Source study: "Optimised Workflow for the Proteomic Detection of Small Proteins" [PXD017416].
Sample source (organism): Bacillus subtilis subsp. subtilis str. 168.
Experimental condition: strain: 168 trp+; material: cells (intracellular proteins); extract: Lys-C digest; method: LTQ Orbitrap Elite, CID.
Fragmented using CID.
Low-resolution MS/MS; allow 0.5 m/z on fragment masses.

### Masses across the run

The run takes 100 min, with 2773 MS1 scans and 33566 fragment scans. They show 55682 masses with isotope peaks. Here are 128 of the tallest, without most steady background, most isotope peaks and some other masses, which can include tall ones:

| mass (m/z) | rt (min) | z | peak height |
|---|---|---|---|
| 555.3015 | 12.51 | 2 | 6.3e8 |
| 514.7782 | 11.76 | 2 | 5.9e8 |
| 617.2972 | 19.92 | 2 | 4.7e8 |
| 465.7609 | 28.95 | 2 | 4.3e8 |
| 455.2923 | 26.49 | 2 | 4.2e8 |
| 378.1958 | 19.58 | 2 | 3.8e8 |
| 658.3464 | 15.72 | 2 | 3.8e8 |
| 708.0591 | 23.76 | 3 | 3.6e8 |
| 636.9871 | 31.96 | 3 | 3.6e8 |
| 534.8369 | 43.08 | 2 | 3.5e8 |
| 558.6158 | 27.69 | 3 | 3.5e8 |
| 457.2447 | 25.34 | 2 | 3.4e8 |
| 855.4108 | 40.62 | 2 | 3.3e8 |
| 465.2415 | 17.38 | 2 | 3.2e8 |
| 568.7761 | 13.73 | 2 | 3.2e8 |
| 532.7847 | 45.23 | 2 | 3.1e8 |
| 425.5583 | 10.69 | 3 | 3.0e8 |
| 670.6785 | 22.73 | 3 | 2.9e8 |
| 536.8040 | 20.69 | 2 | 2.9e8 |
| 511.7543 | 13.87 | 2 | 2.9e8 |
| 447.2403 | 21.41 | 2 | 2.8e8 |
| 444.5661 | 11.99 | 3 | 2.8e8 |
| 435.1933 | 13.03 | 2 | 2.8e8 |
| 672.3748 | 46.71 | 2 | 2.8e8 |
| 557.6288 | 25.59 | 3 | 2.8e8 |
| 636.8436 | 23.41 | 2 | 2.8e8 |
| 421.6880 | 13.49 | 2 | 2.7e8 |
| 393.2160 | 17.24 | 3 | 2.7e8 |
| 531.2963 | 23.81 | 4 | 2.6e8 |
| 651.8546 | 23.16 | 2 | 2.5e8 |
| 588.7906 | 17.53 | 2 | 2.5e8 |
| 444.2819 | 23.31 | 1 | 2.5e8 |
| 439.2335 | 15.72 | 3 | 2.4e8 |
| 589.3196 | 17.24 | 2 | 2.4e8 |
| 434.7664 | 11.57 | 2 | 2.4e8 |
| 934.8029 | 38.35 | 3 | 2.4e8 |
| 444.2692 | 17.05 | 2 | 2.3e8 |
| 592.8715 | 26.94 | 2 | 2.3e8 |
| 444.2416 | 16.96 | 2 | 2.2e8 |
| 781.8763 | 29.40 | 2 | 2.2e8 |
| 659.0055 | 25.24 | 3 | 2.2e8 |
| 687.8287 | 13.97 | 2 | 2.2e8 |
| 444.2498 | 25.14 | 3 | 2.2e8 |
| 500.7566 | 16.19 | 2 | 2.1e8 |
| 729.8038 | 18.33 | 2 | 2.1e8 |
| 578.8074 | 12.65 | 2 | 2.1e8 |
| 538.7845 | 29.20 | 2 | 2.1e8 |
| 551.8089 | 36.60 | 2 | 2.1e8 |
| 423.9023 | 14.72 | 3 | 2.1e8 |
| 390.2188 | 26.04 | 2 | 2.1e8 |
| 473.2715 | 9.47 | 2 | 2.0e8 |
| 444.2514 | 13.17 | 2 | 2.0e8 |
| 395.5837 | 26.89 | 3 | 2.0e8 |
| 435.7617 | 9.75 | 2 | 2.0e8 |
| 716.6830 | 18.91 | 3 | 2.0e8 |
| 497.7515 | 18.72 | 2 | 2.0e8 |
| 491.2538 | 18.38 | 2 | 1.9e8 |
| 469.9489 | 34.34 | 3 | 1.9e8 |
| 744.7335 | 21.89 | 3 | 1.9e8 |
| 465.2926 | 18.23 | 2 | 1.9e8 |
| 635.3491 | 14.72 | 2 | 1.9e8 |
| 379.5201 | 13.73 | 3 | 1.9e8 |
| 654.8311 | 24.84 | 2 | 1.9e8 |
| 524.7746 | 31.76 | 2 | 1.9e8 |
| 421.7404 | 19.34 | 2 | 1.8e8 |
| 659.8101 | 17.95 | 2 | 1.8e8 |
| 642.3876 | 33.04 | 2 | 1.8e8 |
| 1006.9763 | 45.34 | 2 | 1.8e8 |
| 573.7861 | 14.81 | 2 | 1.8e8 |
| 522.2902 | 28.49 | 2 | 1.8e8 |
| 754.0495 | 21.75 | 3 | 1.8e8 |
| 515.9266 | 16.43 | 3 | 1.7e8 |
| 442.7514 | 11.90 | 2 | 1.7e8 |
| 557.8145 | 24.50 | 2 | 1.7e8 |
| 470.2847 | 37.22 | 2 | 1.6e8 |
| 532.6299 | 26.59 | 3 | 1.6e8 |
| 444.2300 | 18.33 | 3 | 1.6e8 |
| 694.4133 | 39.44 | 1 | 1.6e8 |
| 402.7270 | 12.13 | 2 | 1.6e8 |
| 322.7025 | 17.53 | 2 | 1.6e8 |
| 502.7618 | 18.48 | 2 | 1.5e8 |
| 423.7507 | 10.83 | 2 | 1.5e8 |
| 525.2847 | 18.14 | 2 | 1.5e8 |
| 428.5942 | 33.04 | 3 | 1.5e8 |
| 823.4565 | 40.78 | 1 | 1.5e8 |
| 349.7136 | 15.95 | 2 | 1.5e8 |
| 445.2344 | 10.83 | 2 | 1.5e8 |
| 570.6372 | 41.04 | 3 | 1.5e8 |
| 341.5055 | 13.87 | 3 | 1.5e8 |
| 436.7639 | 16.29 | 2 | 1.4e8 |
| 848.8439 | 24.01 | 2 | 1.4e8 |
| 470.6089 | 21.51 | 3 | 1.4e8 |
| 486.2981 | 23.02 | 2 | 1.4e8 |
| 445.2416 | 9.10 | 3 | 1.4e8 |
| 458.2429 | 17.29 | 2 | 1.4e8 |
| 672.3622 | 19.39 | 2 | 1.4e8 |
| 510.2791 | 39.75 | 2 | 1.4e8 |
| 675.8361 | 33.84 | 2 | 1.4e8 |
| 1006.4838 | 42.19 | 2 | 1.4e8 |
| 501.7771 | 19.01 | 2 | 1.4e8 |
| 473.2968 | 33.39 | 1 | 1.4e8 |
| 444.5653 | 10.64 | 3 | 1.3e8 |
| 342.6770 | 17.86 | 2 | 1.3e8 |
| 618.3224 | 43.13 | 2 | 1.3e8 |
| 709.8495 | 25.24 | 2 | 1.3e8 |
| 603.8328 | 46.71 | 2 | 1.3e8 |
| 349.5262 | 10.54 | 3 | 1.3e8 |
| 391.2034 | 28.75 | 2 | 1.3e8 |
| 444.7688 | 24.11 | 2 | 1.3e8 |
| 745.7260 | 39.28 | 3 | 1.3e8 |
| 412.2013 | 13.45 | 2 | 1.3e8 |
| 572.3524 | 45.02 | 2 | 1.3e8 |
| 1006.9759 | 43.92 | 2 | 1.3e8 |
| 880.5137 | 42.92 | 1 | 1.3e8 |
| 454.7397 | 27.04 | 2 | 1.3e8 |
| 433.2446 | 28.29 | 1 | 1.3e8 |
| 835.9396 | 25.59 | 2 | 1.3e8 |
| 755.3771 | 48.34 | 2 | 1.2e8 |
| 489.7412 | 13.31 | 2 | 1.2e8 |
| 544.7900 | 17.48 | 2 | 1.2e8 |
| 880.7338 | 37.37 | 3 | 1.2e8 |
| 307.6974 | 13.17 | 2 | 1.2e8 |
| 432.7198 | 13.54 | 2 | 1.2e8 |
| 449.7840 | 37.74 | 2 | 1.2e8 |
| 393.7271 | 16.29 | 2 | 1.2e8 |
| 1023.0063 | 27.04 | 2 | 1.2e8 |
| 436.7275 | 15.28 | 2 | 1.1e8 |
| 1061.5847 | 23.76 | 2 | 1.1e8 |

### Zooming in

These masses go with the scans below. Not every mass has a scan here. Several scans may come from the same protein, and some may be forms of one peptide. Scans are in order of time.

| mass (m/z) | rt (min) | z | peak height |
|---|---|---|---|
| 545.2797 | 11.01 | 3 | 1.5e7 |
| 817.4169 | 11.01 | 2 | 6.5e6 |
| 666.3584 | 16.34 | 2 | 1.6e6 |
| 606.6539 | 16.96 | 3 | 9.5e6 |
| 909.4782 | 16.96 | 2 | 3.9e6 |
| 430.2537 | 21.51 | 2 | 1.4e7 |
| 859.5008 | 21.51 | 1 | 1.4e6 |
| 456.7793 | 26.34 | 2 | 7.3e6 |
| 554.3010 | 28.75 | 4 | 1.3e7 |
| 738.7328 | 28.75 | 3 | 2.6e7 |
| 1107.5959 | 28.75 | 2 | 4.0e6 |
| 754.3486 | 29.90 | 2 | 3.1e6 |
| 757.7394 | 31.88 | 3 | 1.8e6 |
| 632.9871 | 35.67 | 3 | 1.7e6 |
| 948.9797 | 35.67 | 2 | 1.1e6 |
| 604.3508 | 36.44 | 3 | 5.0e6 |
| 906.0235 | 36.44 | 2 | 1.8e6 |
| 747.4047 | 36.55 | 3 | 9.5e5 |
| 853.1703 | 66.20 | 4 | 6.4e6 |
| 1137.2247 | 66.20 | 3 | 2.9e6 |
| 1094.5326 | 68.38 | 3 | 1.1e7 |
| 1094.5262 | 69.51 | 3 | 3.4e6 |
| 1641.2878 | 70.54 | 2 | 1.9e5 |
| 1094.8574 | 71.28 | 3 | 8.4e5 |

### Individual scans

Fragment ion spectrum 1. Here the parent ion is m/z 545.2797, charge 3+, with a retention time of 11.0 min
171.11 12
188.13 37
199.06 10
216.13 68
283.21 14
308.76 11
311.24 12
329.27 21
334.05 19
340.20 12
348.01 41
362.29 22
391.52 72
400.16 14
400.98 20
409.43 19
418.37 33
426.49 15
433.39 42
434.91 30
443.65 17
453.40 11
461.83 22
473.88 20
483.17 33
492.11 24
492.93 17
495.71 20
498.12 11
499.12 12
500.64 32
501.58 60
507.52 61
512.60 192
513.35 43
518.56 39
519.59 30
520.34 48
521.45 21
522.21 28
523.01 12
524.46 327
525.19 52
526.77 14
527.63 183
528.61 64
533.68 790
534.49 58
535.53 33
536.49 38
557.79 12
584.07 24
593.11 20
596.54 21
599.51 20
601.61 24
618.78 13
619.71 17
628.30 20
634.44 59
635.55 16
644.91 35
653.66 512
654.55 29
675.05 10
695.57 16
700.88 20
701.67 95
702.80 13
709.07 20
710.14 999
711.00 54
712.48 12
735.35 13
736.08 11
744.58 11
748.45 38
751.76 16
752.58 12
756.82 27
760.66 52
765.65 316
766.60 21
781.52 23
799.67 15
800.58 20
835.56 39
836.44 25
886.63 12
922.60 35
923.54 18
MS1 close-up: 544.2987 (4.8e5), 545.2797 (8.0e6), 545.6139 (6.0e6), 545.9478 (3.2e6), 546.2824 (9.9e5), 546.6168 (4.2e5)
Peaks accounted for: y13^2+ 710.14, y12^2+ 653.66, y13-NH3^2+ 701.67, b2 216.13, y6 634.44, y14^2+ 760.66, y5 520.34, y4 433.39, y8 835.56, y7 748.45, y9 922.60, y8^2+ 418.37, y8 13C 836.44, b7-H2O 781.52, y9^2+ 461.83, y3 362.29, y5 13C 521.45, b3 329.27, y11^2+ 596.54, b5 599.51, y9 13C 923.54, y6 13C 635.55
Peptide call: NTLNRLSSNNSASQK
Match confidence: 0.99
Source protein: Flagellin (hag, P02968)

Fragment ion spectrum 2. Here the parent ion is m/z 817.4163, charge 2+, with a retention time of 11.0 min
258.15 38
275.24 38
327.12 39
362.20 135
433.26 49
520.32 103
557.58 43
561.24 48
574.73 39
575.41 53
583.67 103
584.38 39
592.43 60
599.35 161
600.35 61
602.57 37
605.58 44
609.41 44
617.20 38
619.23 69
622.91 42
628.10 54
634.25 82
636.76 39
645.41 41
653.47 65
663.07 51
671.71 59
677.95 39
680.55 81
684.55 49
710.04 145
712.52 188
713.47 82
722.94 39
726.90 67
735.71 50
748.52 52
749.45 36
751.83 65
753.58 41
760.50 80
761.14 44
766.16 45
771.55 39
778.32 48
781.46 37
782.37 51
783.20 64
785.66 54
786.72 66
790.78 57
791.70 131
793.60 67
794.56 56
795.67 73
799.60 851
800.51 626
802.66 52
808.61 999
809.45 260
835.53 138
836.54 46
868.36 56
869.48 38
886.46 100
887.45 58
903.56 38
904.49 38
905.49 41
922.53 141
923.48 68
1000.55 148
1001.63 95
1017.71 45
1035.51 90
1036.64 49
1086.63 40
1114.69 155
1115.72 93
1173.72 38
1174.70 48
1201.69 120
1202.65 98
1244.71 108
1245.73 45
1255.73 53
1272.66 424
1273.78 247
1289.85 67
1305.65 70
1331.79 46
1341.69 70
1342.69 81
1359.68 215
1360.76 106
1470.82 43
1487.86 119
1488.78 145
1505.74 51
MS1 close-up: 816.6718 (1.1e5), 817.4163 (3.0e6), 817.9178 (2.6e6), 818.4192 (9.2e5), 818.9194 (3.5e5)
Same neutral mass as scan 1, at another charge and at about the same time. Shared peaks include that scan's y5, y6, y7, y8, y9, y12^2+, y13^2+ and y14^2+.
Peaks accounted for: p-H2O^2+ 808.61, b7 799.60, b12 1272.66, b12 13C 1273.78, b13 1359.68, b6 712.52, b5 599.35, b10 1114.69, b9 1000.55, y13^2+ 710.04, y9 922.53, y8 835.53, y3 362.20, b11 1201.69, b14 1487.86, a12 1244.71, b13 13C 1360.76, y5 520.32, b8 886.46, b11 13C 1202.65, b9 13C 1001.63, b10 13C 1115.72, y10 1035.51, b6 13C 713.47, y6 634.25, b13-NH3 1342.69, b13^2+ 680.55, y14^2+ 760.50, y12 1305.65, b13-H2O 1341.69, y9 13C 923.48, y12^2+ 653.47, b5 13C 600.35, b8 13C 887.45, b12-NH3 1255.73, y7 748.52, a6 684.55, y4 433.26, y10 13C 1036.64, y11-NH3 1174.70, y8 13C 836.54, b14-NH3 1470.82, y9-NH3 905.49, a10 1086.63, a7 771.55, y2 275.24, b7-H2O 781.46
Peptide call: NTLNRLSSNNSASQK
Match confidence: 0.99
Source protein: Flagellin (hag, P02968)

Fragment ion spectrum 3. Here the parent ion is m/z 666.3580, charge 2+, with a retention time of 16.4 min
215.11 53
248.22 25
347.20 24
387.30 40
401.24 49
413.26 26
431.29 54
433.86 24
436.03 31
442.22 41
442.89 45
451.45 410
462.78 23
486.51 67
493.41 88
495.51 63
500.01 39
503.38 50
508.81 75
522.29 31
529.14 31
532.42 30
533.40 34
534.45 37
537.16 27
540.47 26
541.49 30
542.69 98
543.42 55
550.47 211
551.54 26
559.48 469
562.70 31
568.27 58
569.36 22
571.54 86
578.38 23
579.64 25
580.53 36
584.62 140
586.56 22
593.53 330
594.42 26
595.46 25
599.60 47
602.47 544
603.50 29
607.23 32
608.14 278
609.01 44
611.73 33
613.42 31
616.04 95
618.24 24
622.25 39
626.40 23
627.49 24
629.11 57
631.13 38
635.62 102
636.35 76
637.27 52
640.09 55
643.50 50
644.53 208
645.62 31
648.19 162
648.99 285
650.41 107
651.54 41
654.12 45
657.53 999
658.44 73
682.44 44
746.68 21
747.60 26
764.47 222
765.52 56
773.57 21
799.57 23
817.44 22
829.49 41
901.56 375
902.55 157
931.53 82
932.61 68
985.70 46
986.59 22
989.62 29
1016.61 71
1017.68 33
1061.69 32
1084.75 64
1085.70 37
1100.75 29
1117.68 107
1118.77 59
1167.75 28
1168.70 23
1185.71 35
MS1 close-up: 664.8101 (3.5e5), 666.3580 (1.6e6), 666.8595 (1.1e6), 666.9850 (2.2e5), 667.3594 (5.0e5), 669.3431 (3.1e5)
Peaks accounted for: p-H2O^2+ 657.53, y9^2+ 559.48, y7^2+ 451.45, y7 901.56, b10^2+ 593.53, y6 764.47, y9-H2O^2+ or b5-H2O 550.47, y7 13C 902.55, y5 650.41, y9 1117.68, y10^2+ 616.04, b8^2+ 493.41, y8 1016.61, y9 13C 1118.77, b5 568.27, y6 13C 765.52, b4 431.29, b2 215.11, y4 503.38, b6 682.44, b7 829.49, y5 13C 651.54, b10 1185.71, y8 13C 1017.68, b4-H2O 413.26, y2 248.22, y3 347.20, b5 13C 569.36
Peptide call: TLTDHNFRVTK
Match confidence: 0.99
Source protein: Cyclic di-AMP receptor A (darA, P37538)

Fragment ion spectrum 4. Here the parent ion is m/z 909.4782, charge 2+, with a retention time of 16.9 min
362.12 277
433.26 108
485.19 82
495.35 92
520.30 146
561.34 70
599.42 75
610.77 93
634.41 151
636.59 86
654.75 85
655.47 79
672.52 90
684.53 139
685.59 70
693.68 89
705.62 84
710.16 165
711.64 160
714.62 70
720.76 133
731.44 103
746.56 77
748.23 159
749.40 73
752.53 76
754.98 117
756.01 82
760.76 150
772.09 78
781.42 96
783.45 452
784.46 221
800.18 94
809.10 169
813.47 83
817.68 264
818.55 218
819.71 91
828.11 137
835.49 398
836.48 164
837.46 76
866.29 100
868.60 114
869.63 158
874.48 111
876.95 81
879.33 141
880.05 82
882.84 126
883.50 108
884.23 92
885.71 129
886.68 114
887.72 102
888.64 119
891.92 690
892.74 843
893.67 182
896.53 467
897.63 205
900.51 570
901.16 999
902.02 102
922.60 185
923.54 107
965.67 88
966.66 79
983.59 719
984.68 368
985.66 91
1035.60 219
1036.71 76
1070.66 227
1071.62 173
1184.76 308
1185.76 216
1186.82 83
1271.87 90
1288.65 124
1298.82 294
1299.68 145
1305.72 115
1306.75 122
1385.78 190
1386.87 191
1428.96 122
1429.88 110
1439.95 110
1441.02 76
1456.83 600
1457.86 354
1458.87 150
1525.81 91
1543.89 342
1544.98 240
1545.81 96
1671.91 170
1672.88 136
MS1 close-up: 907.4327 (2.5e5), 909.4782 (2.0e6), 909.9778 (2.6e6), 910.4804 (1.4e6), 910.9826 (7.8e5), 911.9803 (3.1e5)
Compared with scan 2, the neutral mass is about 184.12 Da heavier. Recurring here: scan 2's y4, y5, y6, y8, y9, y10, y12 and y13^2+. Shifted by that mass: scan 2's b5 to 783.45 (b7 here), b6 to 896.53 (b8 here), b7 to 983.59 (b9 here), b8 to 1070.66 (b10 here), b9 to 1184.76 (b11 here).
Peaks accounted for: b9 983.59, b14 1456.83, p-H2O^2+ 900.51, b8 896.53, b7 783.45, y8 835.49, b9 13C 984.68, b14 13C 1457.86, b15 1543.89, b11 1184.76, b12 1298.82, y3 362.12, y15^2+ 817.68, b15 13C 1544.98, b10 1070.66, b7 13C 784.46, y10 1035.60, b11 13C 1185.76, b8 13C 897.63, b13 13C 1386.87, b13 1385.78, y9 922.60, b10 13C 1071.62, b16 1671.91, y13^2+ 710.16, y8 13C 836.48, y6 634.41, y5 520.30, b12 13C 1299.68, b16 13C 1672.88, y12-NH3 1288.65, y12 1305.72, a8 868.60, y4 433.26, y9 13C 923.54, y7-NH3 731.44, b5-H2O 495.35, b15-H2O 1525.81, b9-H2O 965.67, y10 13C 1036.71, a6 599.42
Peptide call: ALNTLNRLSSNNSASQK
Match confidence: 0.99
Source protein: Flagellin (hag, P02968)

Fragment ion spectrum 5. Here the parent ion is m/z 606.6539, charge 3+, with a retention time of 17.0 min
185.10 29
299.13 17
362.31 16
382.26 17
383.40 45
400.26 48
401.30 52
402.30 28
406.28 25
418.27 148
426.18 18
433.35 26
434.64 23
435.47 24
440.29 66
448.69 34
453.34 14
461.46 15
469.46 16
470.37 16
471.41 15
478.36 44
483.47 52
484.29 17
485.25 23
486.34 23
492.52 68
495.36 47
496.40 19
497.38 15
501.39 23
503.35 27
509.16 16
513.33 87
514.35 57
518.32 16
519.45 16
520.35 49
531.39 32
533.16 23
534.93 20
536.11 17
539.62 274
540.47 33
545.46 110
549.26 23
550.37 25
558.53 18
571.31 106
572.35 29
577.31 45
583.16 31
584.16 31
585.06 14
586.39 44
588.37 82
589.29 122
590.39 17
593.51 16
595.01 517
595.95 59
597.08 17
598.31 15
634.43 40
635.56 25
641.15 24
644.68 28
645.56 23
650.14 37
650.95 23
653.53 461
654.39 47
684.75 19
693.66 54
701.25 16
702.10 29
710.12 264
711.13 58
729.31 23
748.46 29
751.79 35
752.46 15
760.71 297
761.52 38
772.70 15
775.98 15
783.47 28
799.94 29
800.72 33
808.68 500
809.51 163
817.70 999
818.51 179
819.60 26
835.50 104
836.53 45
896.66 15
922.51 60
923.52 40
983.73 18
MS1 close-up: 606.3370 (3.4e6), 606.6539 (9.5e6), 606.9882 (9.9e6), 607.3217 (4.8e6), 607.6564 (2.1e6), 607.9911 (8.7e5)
The same neutral mass as scan 4, in a different charge state and at about the same time. The peaks in common include scan 4's b7, y4, y5, y6, y8, y9, y13^2+ and y15^2+.
Peaks accounted for: y15^2+ 817.70, y15-H2O^2+ 808.68, y12^2+ 653.53, y14^2+ 760.71, y15-H2O^3+ 539.62, y13^2+ 710.12, y8^2+ 418.27, y15^3+ 545.46, y8 835.50, b5 513.33, y9 922.51, y5 520.35, b4 400.26, b5-H2O 495.36, y6 634.43, y9 13C 923.52, b2 185.10, y7 748.46, b7 783.47, y4 433.35, b5-H2O 13C 496.40
Peptide call: ALNTLNRLSSNNSASQK
Match confidence: 0.99
Source protein: Flagellin (hag, P02968)

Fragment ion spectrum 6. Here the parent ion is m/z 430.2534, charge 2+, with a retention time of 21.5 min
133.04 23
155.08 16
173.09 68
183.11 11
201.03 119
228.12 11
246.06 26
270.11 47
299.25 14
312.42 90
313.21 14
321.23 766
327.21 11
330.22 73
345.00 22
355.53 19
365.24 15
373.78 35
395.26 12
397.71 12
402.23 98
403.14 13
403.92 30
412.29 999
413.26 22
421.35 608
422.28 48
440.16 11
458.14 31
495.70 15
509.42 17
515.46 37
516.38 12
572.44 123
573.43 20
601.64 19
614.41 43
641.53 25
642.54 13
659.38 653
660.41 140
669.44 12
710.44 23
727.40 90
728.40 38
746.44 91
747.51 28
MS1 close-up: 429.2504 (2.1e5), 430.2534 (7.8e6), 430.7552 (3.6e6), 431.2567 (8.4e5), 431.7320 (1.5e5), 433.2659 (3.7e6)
Peaks accounted for: y6-H2O^2+ 321.23, y6 659.38, p-H2O^2+ 421.35, y6 13C 660.41, y5 572.44, b2 201.03, y3 402.23, y7 746.44, b7 727.40, y6^2+ 330.22, a2 173.09, b3-H2O 270.11, b6 614.41, y4 515.46, y7^2+ 373.78, b5 458.14, y7 13C 747.51, y2 246.06, y6-H2O 641.53, y1 133.04, b7-NH3 710.44, b4 345.00, y5 13C 573.43, y6-H2O 13C 642.54, y3 13C 403.14, y4 13C 516.38
Peptide call: LSSGLRIN
Match confidence: 0.99
Source protein: Flagellin (hag, P02968)

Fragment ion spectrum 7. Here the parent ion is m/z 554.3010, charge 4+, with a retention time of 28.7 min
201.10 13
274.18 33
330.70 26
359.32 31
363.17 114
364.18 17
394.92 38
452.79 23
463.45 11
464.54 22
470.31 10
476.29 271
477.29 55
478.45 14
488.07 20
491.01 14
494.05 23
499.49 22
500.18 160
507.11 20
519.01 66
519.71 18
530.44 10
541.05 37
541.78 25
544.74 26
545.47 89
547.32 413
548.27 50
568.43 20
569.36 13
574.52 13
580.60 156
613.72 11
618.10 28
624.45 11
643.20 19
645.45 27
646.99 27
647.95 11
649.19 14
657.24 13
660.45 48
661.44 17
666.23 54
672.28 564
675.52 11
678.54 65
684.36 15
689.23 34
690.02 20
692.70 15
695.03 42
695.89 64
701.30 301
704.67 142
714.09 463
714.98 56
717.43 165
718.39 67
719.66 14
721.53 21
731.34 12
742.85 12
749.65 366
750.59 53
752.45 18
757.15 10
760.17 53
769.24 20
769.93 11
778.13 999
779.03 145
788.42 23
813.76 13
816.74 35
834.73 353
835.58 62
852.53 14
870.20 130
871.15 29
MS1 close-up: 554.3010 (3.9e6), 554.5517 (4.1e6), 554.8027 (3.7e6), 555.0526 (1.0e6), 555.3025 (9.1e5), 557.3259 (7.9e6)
Peaks accounted for: b16^2+ 778.13, y20^3+ 672.28, b14^2+ 714.09, y5 547.32, b15^2+ 749.65, b17^2+ 834.73, y21^3+ 701.30, y4 476.29, y7 717.43, b15^3+ 500.18, b18^3+ or y17-H2O^3+ 580.60, b18^2+ or y17-H2O^2+ 870.20, y3 363.17, y11^2+ 545.47, y7 13C 718.39, y4 13C 477.29, y5 13C 548.27, y6 660.45, y8 788.42, y6 13C 661.44, y3 13C 364.18
Peptide call: LSSGLRINRAGDDAAGLAISEK
Match confidence: 0.99
Source protein: Flagellin (hag, P02968)

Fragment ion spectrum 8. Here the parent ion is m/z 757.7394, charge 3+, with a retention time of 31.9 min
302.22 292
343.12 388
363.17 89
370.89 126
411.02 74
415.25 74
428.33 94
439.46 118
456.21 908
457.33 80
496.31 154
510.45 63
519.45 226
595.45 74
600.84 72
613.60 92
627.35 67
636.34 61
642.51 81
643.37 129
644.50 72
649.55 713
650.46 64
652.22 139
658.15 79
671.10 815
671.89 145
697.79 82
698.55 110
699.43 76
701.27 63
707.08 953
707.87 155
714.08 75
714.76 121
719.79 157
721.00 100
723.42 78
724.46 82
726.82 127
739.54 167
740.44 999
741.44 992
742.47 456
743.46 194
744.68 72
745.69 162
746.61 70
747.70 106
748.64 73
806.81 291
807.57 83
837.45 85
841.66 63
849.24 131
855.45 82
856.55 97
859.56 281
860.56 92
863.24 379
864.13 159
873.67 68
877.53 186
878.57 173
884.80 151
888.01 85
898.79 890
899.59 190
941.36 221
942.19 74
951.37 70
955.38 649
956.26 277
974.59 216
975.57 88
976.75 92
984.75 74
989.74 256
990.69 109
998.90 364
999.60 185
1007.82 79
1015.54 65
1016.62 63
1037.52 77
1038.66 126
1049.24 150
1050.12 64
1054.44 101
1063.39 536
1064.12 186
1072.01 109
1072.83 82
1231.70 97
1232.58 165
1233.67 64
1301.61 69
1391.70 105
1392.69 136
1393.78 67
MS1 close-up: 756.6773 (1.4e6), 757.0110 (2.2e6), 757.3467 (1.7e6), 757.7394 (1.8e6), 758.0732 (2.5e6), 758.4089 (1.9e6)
Against scan 7, this peptide measures about 57.02 Da heavier. Shared peaks include that scan's y3 and y21^3+. Shifted by that mass, divided by the ion's charge: that scan's b16^2+ to 806.81, b17^2+ to 863.24.
Peaks accounted for: b13^2+ 707.08, b18^2+ 898.79, b12^2+ 649.55, b19^2+ 955.38, b21^2+ 1063.39, b17^2+ 863.24, b20^2+ 998.90, b16^2+ 806.81, y9 859.56, b20-H2O^2+ 989.74, y10 974.59, y9 13C 860.56, y3 363.17, y10 13C 975.57, y6-H2O 642.51, y20^2+ 1007.82, y9-H2O 841.66, y21^3+ 701.27
Peptide call: [Carbamidomethyl]-LSSGLRINRAGDDAAGLAISEK
Match confidence: 0.70
Source protein: Flagellin (hag, P02968), if the peptide is right

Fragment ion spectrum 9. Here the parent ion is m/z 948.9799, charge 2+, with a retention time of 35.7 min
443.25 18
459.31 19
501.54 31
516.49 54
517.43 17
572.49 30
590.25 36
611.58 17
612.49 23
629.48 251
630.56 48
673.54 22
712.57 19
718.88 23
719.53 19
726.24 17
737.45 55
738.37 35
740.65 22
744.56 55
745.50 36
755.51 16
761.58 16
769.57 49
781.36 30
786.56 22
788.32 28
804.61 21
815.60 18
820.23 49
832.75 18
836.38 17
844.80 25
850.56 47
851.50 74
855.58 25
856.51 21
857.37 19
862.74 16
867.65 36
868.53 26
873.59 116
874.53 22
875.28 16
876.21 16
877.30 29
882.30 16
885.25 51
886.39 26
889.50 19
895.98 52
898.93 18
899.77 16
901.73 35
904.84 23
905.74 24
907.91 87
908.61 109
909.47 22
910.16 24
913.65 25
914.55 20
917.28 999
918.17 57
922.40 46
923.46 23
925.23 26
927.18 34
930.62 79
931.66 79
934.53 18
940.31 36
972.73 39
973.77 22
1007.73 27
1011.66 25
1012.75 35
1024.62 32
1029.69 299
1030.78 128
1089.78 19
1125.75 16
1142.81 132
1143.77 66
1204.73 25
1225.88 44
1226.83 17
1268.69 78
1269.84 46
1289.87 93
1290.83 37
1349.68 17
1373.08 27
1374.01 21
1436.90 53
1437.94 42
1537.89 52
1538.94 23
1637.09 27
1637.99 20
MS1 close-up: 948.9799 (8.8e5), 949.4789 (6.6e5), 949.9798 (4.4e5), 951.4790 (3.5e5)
Peaks accounted for: y9 1029.69, y5 629.48, y10 1142.81, y9 13C 1030.78, y7 873.59, b9-NH3 908.61, y11 1289.87, b12 1268.69, b8-NH3 851.50, y10 13C 1143.77, y6 744.56, b7-H2O 737.45, y4 516.49, y12 1436.90, y5 13C 630.56, b8-H2O 850.56, b12 13C 1269.84, y12 13C 1437.94, y8 972.73, y11 13C 1290.83, y9-NH3 1012.75, b10 1024.62, y9-H2O 1011.66, y7-H2O 855.58, y5-NH3 612.49, y8 13C 973.77, b9-NH3 13C 909.47, y7 13C 874.53, y4 13C 517.43
Peptide call: SGNTTFM[Oxidation]IGVEDIRVNK
Match confidence: 0.99
Source protein: Cyclic di-AMP receptor A (darA, P37538)

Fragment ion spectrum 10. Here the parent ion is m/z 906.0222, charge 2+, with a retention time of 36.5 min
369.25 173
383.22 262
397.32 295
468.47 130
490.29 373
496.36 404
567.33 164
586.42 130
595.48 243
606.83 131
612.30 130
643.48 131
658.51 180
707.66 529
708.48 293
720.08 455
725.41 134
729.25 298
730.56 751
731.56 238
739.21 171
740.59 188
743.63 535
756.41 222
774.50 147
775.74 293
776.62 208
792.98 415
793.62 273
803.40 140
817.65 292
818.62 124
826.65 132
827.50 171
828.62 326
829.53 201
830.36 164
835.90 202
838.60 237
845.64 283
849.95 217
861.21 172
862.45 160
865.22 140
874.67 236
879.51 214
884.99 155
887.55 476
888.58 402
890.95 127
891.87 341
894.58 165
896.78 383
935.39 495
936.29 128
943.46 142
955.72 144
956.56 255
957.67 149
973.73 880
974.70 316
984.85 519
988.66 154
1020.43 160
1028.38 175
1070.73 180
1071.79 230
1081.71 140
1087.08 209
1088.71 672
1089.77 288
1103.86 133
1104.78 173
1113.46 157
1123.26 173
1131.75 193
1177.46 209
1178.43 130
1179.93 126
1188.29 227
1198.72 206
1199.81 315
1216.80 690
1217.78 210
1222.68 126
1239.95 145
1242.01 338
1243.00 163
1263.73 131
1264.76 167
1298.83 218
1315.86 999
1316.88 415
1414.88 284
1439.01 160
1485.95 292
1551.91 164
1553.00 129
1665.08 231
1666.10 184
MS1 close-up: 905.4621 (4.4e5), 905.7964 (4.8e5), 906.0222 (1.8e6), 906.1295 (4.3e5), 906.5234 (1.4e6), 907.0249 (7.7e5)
Peaks accounted for: y11 1315.86, y8 973.73, y6 730.56, y10 1216.80, y9 1088.71, y13^2+ 743.63, b13^2+ 720.08, y14^2+ 792.98, y11 13C 1316.88, b5 496.36, y7-NH3 828.62, y8 13C 974.70, b4 397.32, y13 1485.95, y9 13C 1089.77, y12 1414.88, y7 845.64, b6 595.48, y6 13C 731.56, b8 838.60, b15 1665.08, y11-NH3 1298.83, y10 13C 1217.78, y10-H2O 1198.72, y7-NH3 13C 829.53, b15 13C 1666.10, y9-H2O 1070.73, y11^2+ 658.51, b12-H2O 1264.76, b14 1551.91, b13 1439.01, b10 1081.71, y5 643.48, a5 468.47, b14 13C 1553.00
Peptide call: LIVAVVQDQDSNRLLK
Match confidence: 0.99
Source protein: Cyclic di-AMP receptor A (darA, P37538)

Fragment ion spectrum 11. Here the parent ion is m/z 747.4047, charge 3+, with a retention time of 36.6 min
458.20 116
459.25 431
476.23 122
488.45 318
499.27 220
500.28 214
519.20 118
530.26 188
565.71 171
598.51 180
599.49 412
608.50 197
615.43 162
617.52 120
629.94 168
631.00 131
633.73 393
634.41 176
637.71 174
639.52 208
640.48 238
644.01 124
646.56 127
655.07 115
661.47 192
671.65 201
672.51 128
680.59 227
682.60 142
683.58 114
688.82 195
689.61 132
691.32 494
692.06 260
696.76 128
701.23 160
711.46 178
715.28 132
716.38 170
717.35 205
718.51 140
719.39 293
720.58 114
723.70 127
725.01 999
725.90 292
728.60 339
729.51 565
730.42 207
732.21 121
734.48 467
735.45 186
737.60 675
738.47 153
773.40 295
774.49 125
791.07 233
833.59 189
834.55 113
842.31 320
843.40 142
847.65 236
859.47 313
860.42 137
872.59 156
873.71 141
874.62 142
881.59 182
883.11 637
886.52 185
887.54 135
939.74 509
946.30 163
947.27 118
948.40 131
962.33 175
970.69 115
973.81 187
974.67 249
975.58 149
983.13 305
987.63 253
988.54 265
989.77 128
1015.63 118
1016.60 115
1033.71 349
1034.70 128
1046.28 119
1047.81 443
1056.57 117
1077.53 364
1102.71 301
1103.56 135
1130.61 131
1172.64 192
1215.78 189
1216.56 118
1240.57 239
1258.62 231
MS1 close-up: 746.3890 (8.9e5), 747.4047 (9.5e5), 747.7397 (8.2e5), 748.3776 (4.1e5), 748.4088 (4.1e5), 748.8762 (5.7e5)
Peaks accounted for: none made
Peptide call: no peptide assigned

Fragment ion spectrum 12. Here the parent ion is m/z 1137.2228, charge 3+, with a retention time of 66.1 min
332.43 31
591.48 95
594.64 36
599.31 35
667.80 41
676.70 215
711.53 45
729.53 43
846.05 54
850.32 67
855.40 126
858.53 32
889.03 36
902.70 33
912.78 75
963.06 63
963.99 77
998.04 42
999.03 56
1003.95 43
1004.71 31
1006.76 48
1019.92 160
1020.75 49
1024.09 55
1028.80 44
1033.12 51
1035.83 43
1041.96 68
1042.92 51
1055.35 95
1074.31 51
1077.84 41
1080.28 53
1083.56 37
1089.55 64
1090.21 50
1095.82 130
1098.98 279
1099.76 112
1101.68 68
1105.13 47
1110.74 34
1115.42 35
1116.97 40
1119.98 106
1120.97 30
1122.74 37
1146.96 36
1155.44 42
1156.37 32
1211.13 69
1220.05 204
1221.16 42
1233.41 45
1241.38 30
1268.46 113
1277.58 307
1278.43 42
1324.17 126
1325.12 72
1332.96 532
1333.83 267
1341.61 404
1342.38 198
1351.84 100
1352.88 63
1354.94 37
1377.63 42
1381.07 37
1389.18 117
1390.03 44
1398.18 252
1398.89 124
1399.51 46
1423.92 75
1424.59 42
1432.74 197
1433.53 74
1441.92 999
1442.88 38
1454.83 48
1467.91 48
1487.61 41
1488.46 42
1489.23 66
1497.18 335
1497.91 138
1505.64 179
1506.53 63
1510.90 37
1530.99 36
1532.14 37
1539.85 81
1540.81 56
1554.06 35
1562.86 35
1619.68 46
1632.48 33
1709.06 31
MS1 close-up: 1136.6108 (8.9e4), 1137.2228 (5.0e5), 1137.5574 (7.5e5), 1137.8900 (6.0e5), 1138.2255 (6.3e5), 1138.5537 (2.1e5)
Peaks accounted for: y24^2+ 1341.61, y23^2+ 1277.58, y20^2+ 1098.98, y25^2+ 1398.18, y12^2+ 676.70, y22^2+ 1220.05, y27^2+ 1505.64, y18^2+ 1019.92, y15^2+ 855.40, y25-NH3^2+ or y25-H2O^2+ 1389.18, y23-H2O^2+ or y23-NH3^2+ 1268.46, y12 1351.84, y10^2+ 591.48, y19^2+ 1055.35, b28^2+ 1539.85, b10 1101.68, y17^2+ 963.06, y12 13C 1352.88, b7 729.53, b10-H2O 1083.56, b6-NH3 599.31, b30^2+ 1632.48
Peptide call: ATDLQSIQDEISALTDEIDGISNRTEFN[Deamidated]GKK
Match confidence: 0.85
Could also be: ATDLQSIQDEISALTDEIDGISN[Deamidated]RTEFNGKK (confidence 0.05)
The peaks do not settle the modification site.
Source protein: Flagellin (hag, P02968)

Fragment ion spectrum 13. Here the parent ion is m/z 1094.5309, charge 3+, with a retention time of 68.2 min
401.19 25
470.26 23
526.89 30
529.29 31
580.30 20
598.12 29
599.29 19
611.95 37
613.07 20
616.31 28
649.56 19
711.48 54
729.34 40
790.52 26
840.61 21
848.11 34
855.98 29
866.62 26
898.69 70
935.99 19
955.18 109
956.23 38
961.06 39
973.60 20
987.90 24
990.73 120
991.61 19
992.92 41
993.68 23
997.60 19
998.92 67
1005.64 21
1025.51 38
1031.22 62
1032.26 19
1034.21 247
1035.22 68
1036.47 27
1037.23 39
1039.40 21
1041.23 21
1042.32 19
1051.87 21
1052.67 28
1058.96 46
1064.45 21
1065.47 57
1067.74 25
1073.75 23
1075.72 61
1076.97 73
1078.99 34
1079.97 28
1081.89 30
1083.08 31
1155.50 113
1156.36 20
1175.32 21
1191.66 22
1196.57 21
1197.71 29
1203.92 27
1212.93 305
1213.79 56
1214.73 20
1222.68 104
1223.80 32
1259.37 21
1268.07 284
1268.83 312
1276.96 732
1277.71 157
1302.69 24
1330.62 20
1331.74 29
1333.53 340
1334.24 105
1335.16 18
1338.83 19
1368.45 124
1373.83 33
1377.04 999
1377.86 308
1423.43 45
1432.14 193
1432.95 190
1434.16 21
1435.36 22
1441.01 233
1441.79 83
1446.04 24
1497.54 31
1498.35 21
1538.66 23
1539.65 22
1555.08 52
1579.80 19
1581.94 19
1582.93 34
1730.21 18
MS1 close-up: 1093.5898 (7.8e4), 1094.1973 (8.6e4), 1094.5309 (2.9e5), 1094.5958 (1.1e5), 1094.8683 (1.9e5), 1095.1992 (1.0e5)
Peaks accounted for: y25^2+ 1377.04, y23^2+ 1276.96, y24^2+ 1333.53, y22^2+ 1212.93, y23-H2O^2+ 1268.07, y19^2+ 1034.21, y26^2+ 1441.01, y26-H2O^2+ 1432.14, y25-H2O^2+ 1368.45, y18^2+ 990.73, y21^2+ 1155.50, y17^2+ 955.18, y11 1222.68, b20^2+ 1058.96, b7 729.34, y15^2+ 848.11, b13 1373.83, y11 13C 1223.80, b5 529.29, y9 1052.67, b6 616.31, b4 401.19, b12 1302.69, y14 1579.80
Peptide call: ATDLQSIQ[Deamidated]DEISALTDEIDGISNRTEFNGK
Match confidence: 0.60
Could also be: ATDLQSIQDEISALTDEIDGISNRTEFN[Deamidated]GK (confidence 0.05)
The peaks do not settle the modification site.
Source protein: Flagellin (hag, P02968), if the peptide is right

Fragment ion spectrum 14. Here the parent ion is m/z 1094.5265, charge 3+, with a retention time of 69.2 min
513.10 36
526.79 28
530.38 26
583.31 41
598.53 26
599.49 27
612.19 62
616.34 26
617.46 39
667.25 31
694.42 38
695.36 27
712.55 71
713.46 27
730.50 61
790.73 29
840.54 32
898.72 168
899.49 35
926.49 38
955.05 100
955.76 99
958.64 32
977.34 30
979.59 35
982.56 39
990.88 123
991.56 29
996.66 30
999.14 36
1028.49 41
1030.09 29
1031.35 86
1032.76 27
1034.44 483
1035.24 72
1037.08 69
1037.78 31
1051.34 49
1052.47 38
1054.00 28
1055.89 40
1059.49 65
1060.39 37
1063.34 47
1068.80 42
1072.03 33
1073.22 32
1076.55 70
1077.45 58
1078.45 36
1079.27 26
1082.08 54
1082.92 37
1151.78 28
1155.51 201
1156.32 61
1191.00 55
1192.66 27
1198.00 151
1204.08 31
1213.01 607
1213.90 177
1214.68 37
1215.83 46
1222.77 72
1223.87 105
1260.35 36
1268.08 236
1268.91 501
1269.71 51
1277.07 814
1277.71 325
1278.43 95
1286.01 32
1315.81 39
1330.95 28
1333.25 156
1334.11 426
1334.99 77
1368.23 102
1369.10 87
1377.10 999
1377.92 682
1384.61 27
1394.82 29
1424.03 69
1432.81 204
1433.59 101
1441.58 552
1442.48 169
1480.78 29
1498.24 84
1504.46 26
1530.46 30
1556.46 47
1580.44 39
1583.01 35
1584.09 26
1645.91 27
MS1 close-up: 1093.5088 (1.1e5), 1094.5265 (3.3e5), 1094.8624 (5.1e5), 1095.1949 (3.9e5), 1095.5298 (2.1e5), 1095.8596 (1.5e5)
Peaks accounted for: y25^2+ 1377.10, y23^2+ 1277.07, y22^2+ 1213.01, y26^2+ 1441.58, y19^2+ 1034.44, y24^2+ 1334.11, y23-H2O^2+ 1268.08, y21^2+ 1155.51, y16^2+ 898.72, y18^2+ 990.88, y11 1223.87, y25-H2O^2+ 1368.23, y17^2+ 955.76, y28-H2O^3+ 1031.35, b6 616.34
Peptide call: ATDLQSIQDEISALTDEIDGISNRTEFN[Deamidated]GK
Match confidence: 0.25
Could also be: ATDLQSIQDEISALTDEIDGISN[Deamidated]RTEFNGK (confidence 0.20)
The peaks do not settle the modification site.
Source protein: Flagellin (hag, P02968), if the peptide is right

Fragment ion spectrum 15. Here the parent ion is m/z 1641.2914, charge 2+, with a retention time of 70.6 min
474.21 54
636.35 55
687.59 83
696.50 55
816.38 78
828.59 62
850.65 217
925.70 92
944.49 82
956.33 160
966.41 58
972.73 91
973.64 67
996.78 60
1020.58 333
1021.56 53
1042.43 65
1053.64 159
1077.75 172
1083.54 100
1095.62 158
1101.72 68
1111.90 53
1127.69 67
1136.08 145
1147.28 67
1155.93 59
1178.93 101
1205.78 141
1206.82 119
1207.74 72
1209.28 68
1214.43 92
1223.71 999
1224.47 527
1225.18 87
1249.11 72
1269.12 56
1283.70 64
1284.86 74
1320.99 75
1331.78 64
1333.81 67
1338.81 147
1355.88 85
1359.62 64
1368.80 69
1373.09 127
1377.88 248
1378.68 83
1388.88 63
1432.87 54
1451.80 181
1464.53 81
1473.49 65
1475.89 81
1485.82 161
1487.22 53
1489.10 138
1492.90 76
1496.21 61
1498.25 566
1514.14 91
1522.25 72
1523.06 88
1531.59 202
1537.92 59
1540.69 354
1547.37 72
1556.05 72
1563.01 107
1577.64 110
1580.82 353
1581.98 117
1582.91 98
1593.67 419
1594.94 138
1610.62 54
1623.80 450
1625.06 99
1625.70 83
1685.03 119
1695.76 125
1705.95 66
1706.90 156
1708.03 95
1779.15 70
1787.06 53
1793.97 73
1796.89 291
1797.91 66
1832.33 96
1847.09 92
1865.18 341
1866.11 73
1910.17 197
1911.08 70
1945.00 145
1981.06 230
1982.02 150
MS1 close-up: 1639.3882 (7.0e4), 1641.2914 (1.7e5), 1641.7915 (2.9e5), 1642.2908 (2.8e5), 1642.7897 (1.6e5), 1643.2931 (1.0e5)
Relative to scan 12, the neutral mass is about 128.08 Da lighter. The peaks in common include that scan's b10. Shifted by that mass, divided by the ion's charge: scan 12's y12 to 1223.71 (y11 here), y25^2+ to 1333.81 (y24^2+ here).
Peaks accounted for: y11 1223.71, y14 1580.82, y16 1796.89, y18 1981.06, y13 1451.80, b14 1485.82, y9 1053.64, y18 13C 1982.02, y12 1338.81, y11-H2O 1205.78, y15 1695.76, y11-H2O 13C 1206.82, y14 13C 1581.98, b10-H2O 1083.54, a9 944.49, b10 1101.72, y24^2+ 1333.81, y16 13C 1797.91, b12-H2O 1283.70, y8 966.41, y6 696.50
Peptide call: ATDLQSIQDEISALTDEIDGISNRTEFN[Deamidated]GK
Match confidence: 0.75
Could also be: ATDLQSIQDEISALTDEIDGISN[Deamidated]RTEFNGK (confidence 0.10)
The peaks do not settle the modification site.
Source protein: Flagellin (hag, P02968)

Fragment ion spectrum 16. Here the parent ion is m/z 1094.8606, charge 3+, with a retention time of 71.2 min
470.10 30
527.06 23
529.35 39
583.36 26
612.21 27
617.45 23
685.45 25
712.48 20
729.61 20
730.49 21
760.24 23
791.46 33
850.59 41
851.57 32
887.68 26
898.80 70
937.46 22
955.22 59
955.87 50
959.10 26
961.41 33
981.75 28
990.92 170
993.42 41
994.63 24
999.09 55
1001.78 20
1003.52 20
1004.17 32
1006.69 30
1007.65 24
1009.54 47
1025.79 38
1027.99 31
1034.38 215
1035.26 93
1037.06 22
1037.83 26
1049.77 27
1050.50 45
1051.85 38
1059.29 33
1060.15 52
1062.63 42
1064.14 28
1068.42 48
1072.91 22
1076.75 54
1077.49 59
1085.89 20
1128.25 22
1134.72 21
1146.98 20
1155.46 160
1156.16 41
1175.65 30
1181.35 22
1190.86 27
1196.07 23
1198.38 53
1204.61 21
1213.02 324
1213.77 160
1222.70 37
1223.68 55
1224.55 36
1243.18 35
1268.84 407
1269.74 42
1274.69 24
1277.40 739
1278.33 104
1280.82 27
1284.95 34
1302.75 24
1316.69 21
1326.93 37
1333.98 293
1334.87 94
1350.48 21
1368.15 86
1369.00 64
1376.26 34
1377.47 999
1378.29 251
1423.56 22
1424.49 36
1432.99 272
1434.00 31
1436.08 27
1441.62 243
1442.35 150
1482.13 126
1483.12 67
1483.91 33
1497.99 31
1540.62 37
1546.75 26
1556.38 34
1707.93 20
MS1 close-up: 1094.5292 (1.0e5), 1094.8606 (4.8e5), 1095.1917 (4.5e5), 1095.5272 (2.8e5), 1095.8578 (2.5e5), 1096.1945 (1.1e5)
Peaks accounted for: y25^2+ 1377.47, y23^2+ 1277.40, y23-H2O^2+ 1268.84, y22^2+ 1213.02, y24^2+ 1333.98, y26-H2O^2+ or y26-NH3^2+ 1432.99, y26^2+ 1441.62, y19^2+ 1034.38, y18^2+ 990.92, y21^2+ 1155.46, y11 1223.68, b5 529.35, y11 13C 1224.55, b12 1302.75
Peptide call: ATDLQSIQ[Deamidated]DEISALTDEIDGISN[Deamidated]RTEFNGK
Match confidence: 0.30
Could also be: ATDLQSIQ[Deamidated]DEISALTDEIDGISNRTEFN[Deamidated]GK (confidence 0.25); ATDLQSIQDEISALTDEIDGISN[Deamidated]RTEFNGK as its M+1 isotope (confidence 0.15); ATDLQ[Deamidated]SIQDEISALTDEIDGISN[Deamidated]RTEFNGK (confidence 0.10)
Source protein: Flagellin (hag, P02968), if the peptide is right

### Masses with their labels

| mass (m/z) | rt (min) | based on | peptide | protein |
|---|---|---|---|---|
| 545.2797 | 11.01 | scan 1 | NTLNRLSSNNSASQK | hag |
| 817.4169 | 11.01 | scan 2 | NTLNRLSSNNSASQK | hag |
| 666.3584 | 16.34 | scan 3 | TLTDHNFRVTK | darA |
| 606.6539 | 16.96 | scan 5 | ALNTLNRLSSNNSASQK | hag |
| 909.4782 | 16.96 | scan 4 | ALNTLNRLSSNNSASQK | hag |
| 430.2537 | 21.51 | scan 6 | LSSGLRIN | hag |
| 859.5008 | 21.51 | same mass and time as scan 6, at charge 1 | LSSGLRIN | hag |
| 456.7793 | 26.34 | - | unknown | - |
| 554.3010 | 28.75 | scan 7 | LSSGLRINRAGDDAAGLAISEK | hag |
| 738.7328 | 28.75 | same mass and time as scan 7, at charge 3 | LSSGLRINRAGDDAAGLAISEK | hag |
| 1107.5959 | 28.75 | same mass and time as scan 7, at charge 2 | LSSGLRINRAGDDAAGLAISEK | hag |
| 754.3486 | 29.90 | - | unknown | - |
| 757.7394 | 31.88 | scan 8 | [Carbamidomethyl]-LSSGLRINRAGDDAAGLAISEK (uncertain) | hag, if the peptide is right |
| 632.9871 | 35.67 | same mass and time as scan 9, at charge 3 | SGNTTFM[Oxidation]IGVEDIRVNK | darA |
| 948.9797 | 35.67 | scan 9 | SGNTTFM[Oxidation]IGVEDIRVNK | darA |
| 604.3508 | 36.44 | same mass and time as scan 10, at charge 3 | LIVAVVQDQDSNRLLK | darA |
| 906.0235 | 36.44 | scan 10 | LIVAVVQDQDSNRLLK | darA |
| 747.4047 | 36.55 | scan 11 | unknown | - |
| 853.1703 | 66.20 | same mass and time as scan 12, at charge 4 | ATDLQSIQDEISALTDEIDGISNRTEFN[Deamidated]GKK (site uncertain) | hag |
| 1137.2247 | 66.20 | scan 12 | ATDLQSIQDEISALTDEIDGISNRTEFN[Deamidated]GKK (site uncertain) | hag |
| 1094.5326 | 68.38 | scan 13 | ATDLQSIQ[Deamidated]DEISALTDEIDGISNRTEFNGK (uncertain) | hag, if the peptide is right |
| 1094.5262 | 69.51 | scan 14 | ATDLQSIQDEISALTDEIDGISNRTEFN[Deamidated]GK (only a guess) | hag, if the peptide is right |
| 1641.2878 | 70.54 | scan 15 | ATDLQSIQDEISALTDEIDGISNRTEFN[Deamidated]GK (site uncertain) | hag |
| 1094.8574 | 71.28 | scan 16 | ATDLQSIQ[Deamidated]DEISALTDEIDGISN[Deamidated]RTEFNGK (only a guess) | hag, if the peptide is right |

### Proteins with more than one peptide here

- Scans 1, 2, 4, 5, 6, 7, 12 and 15: 6 peptides of Flagellin (hag, P02968). These scans cover residues 9-25, 30-51 and 106-136 of its 304 residues. Scans 8, 13, 14 and 16 may belong here too.
- Scans 3, 9 and 10: 3 peptides of Cyclic di-AMP receptor A (darA, P37538). These scans cover residues 3-29 and 39-55 of its 109 residues.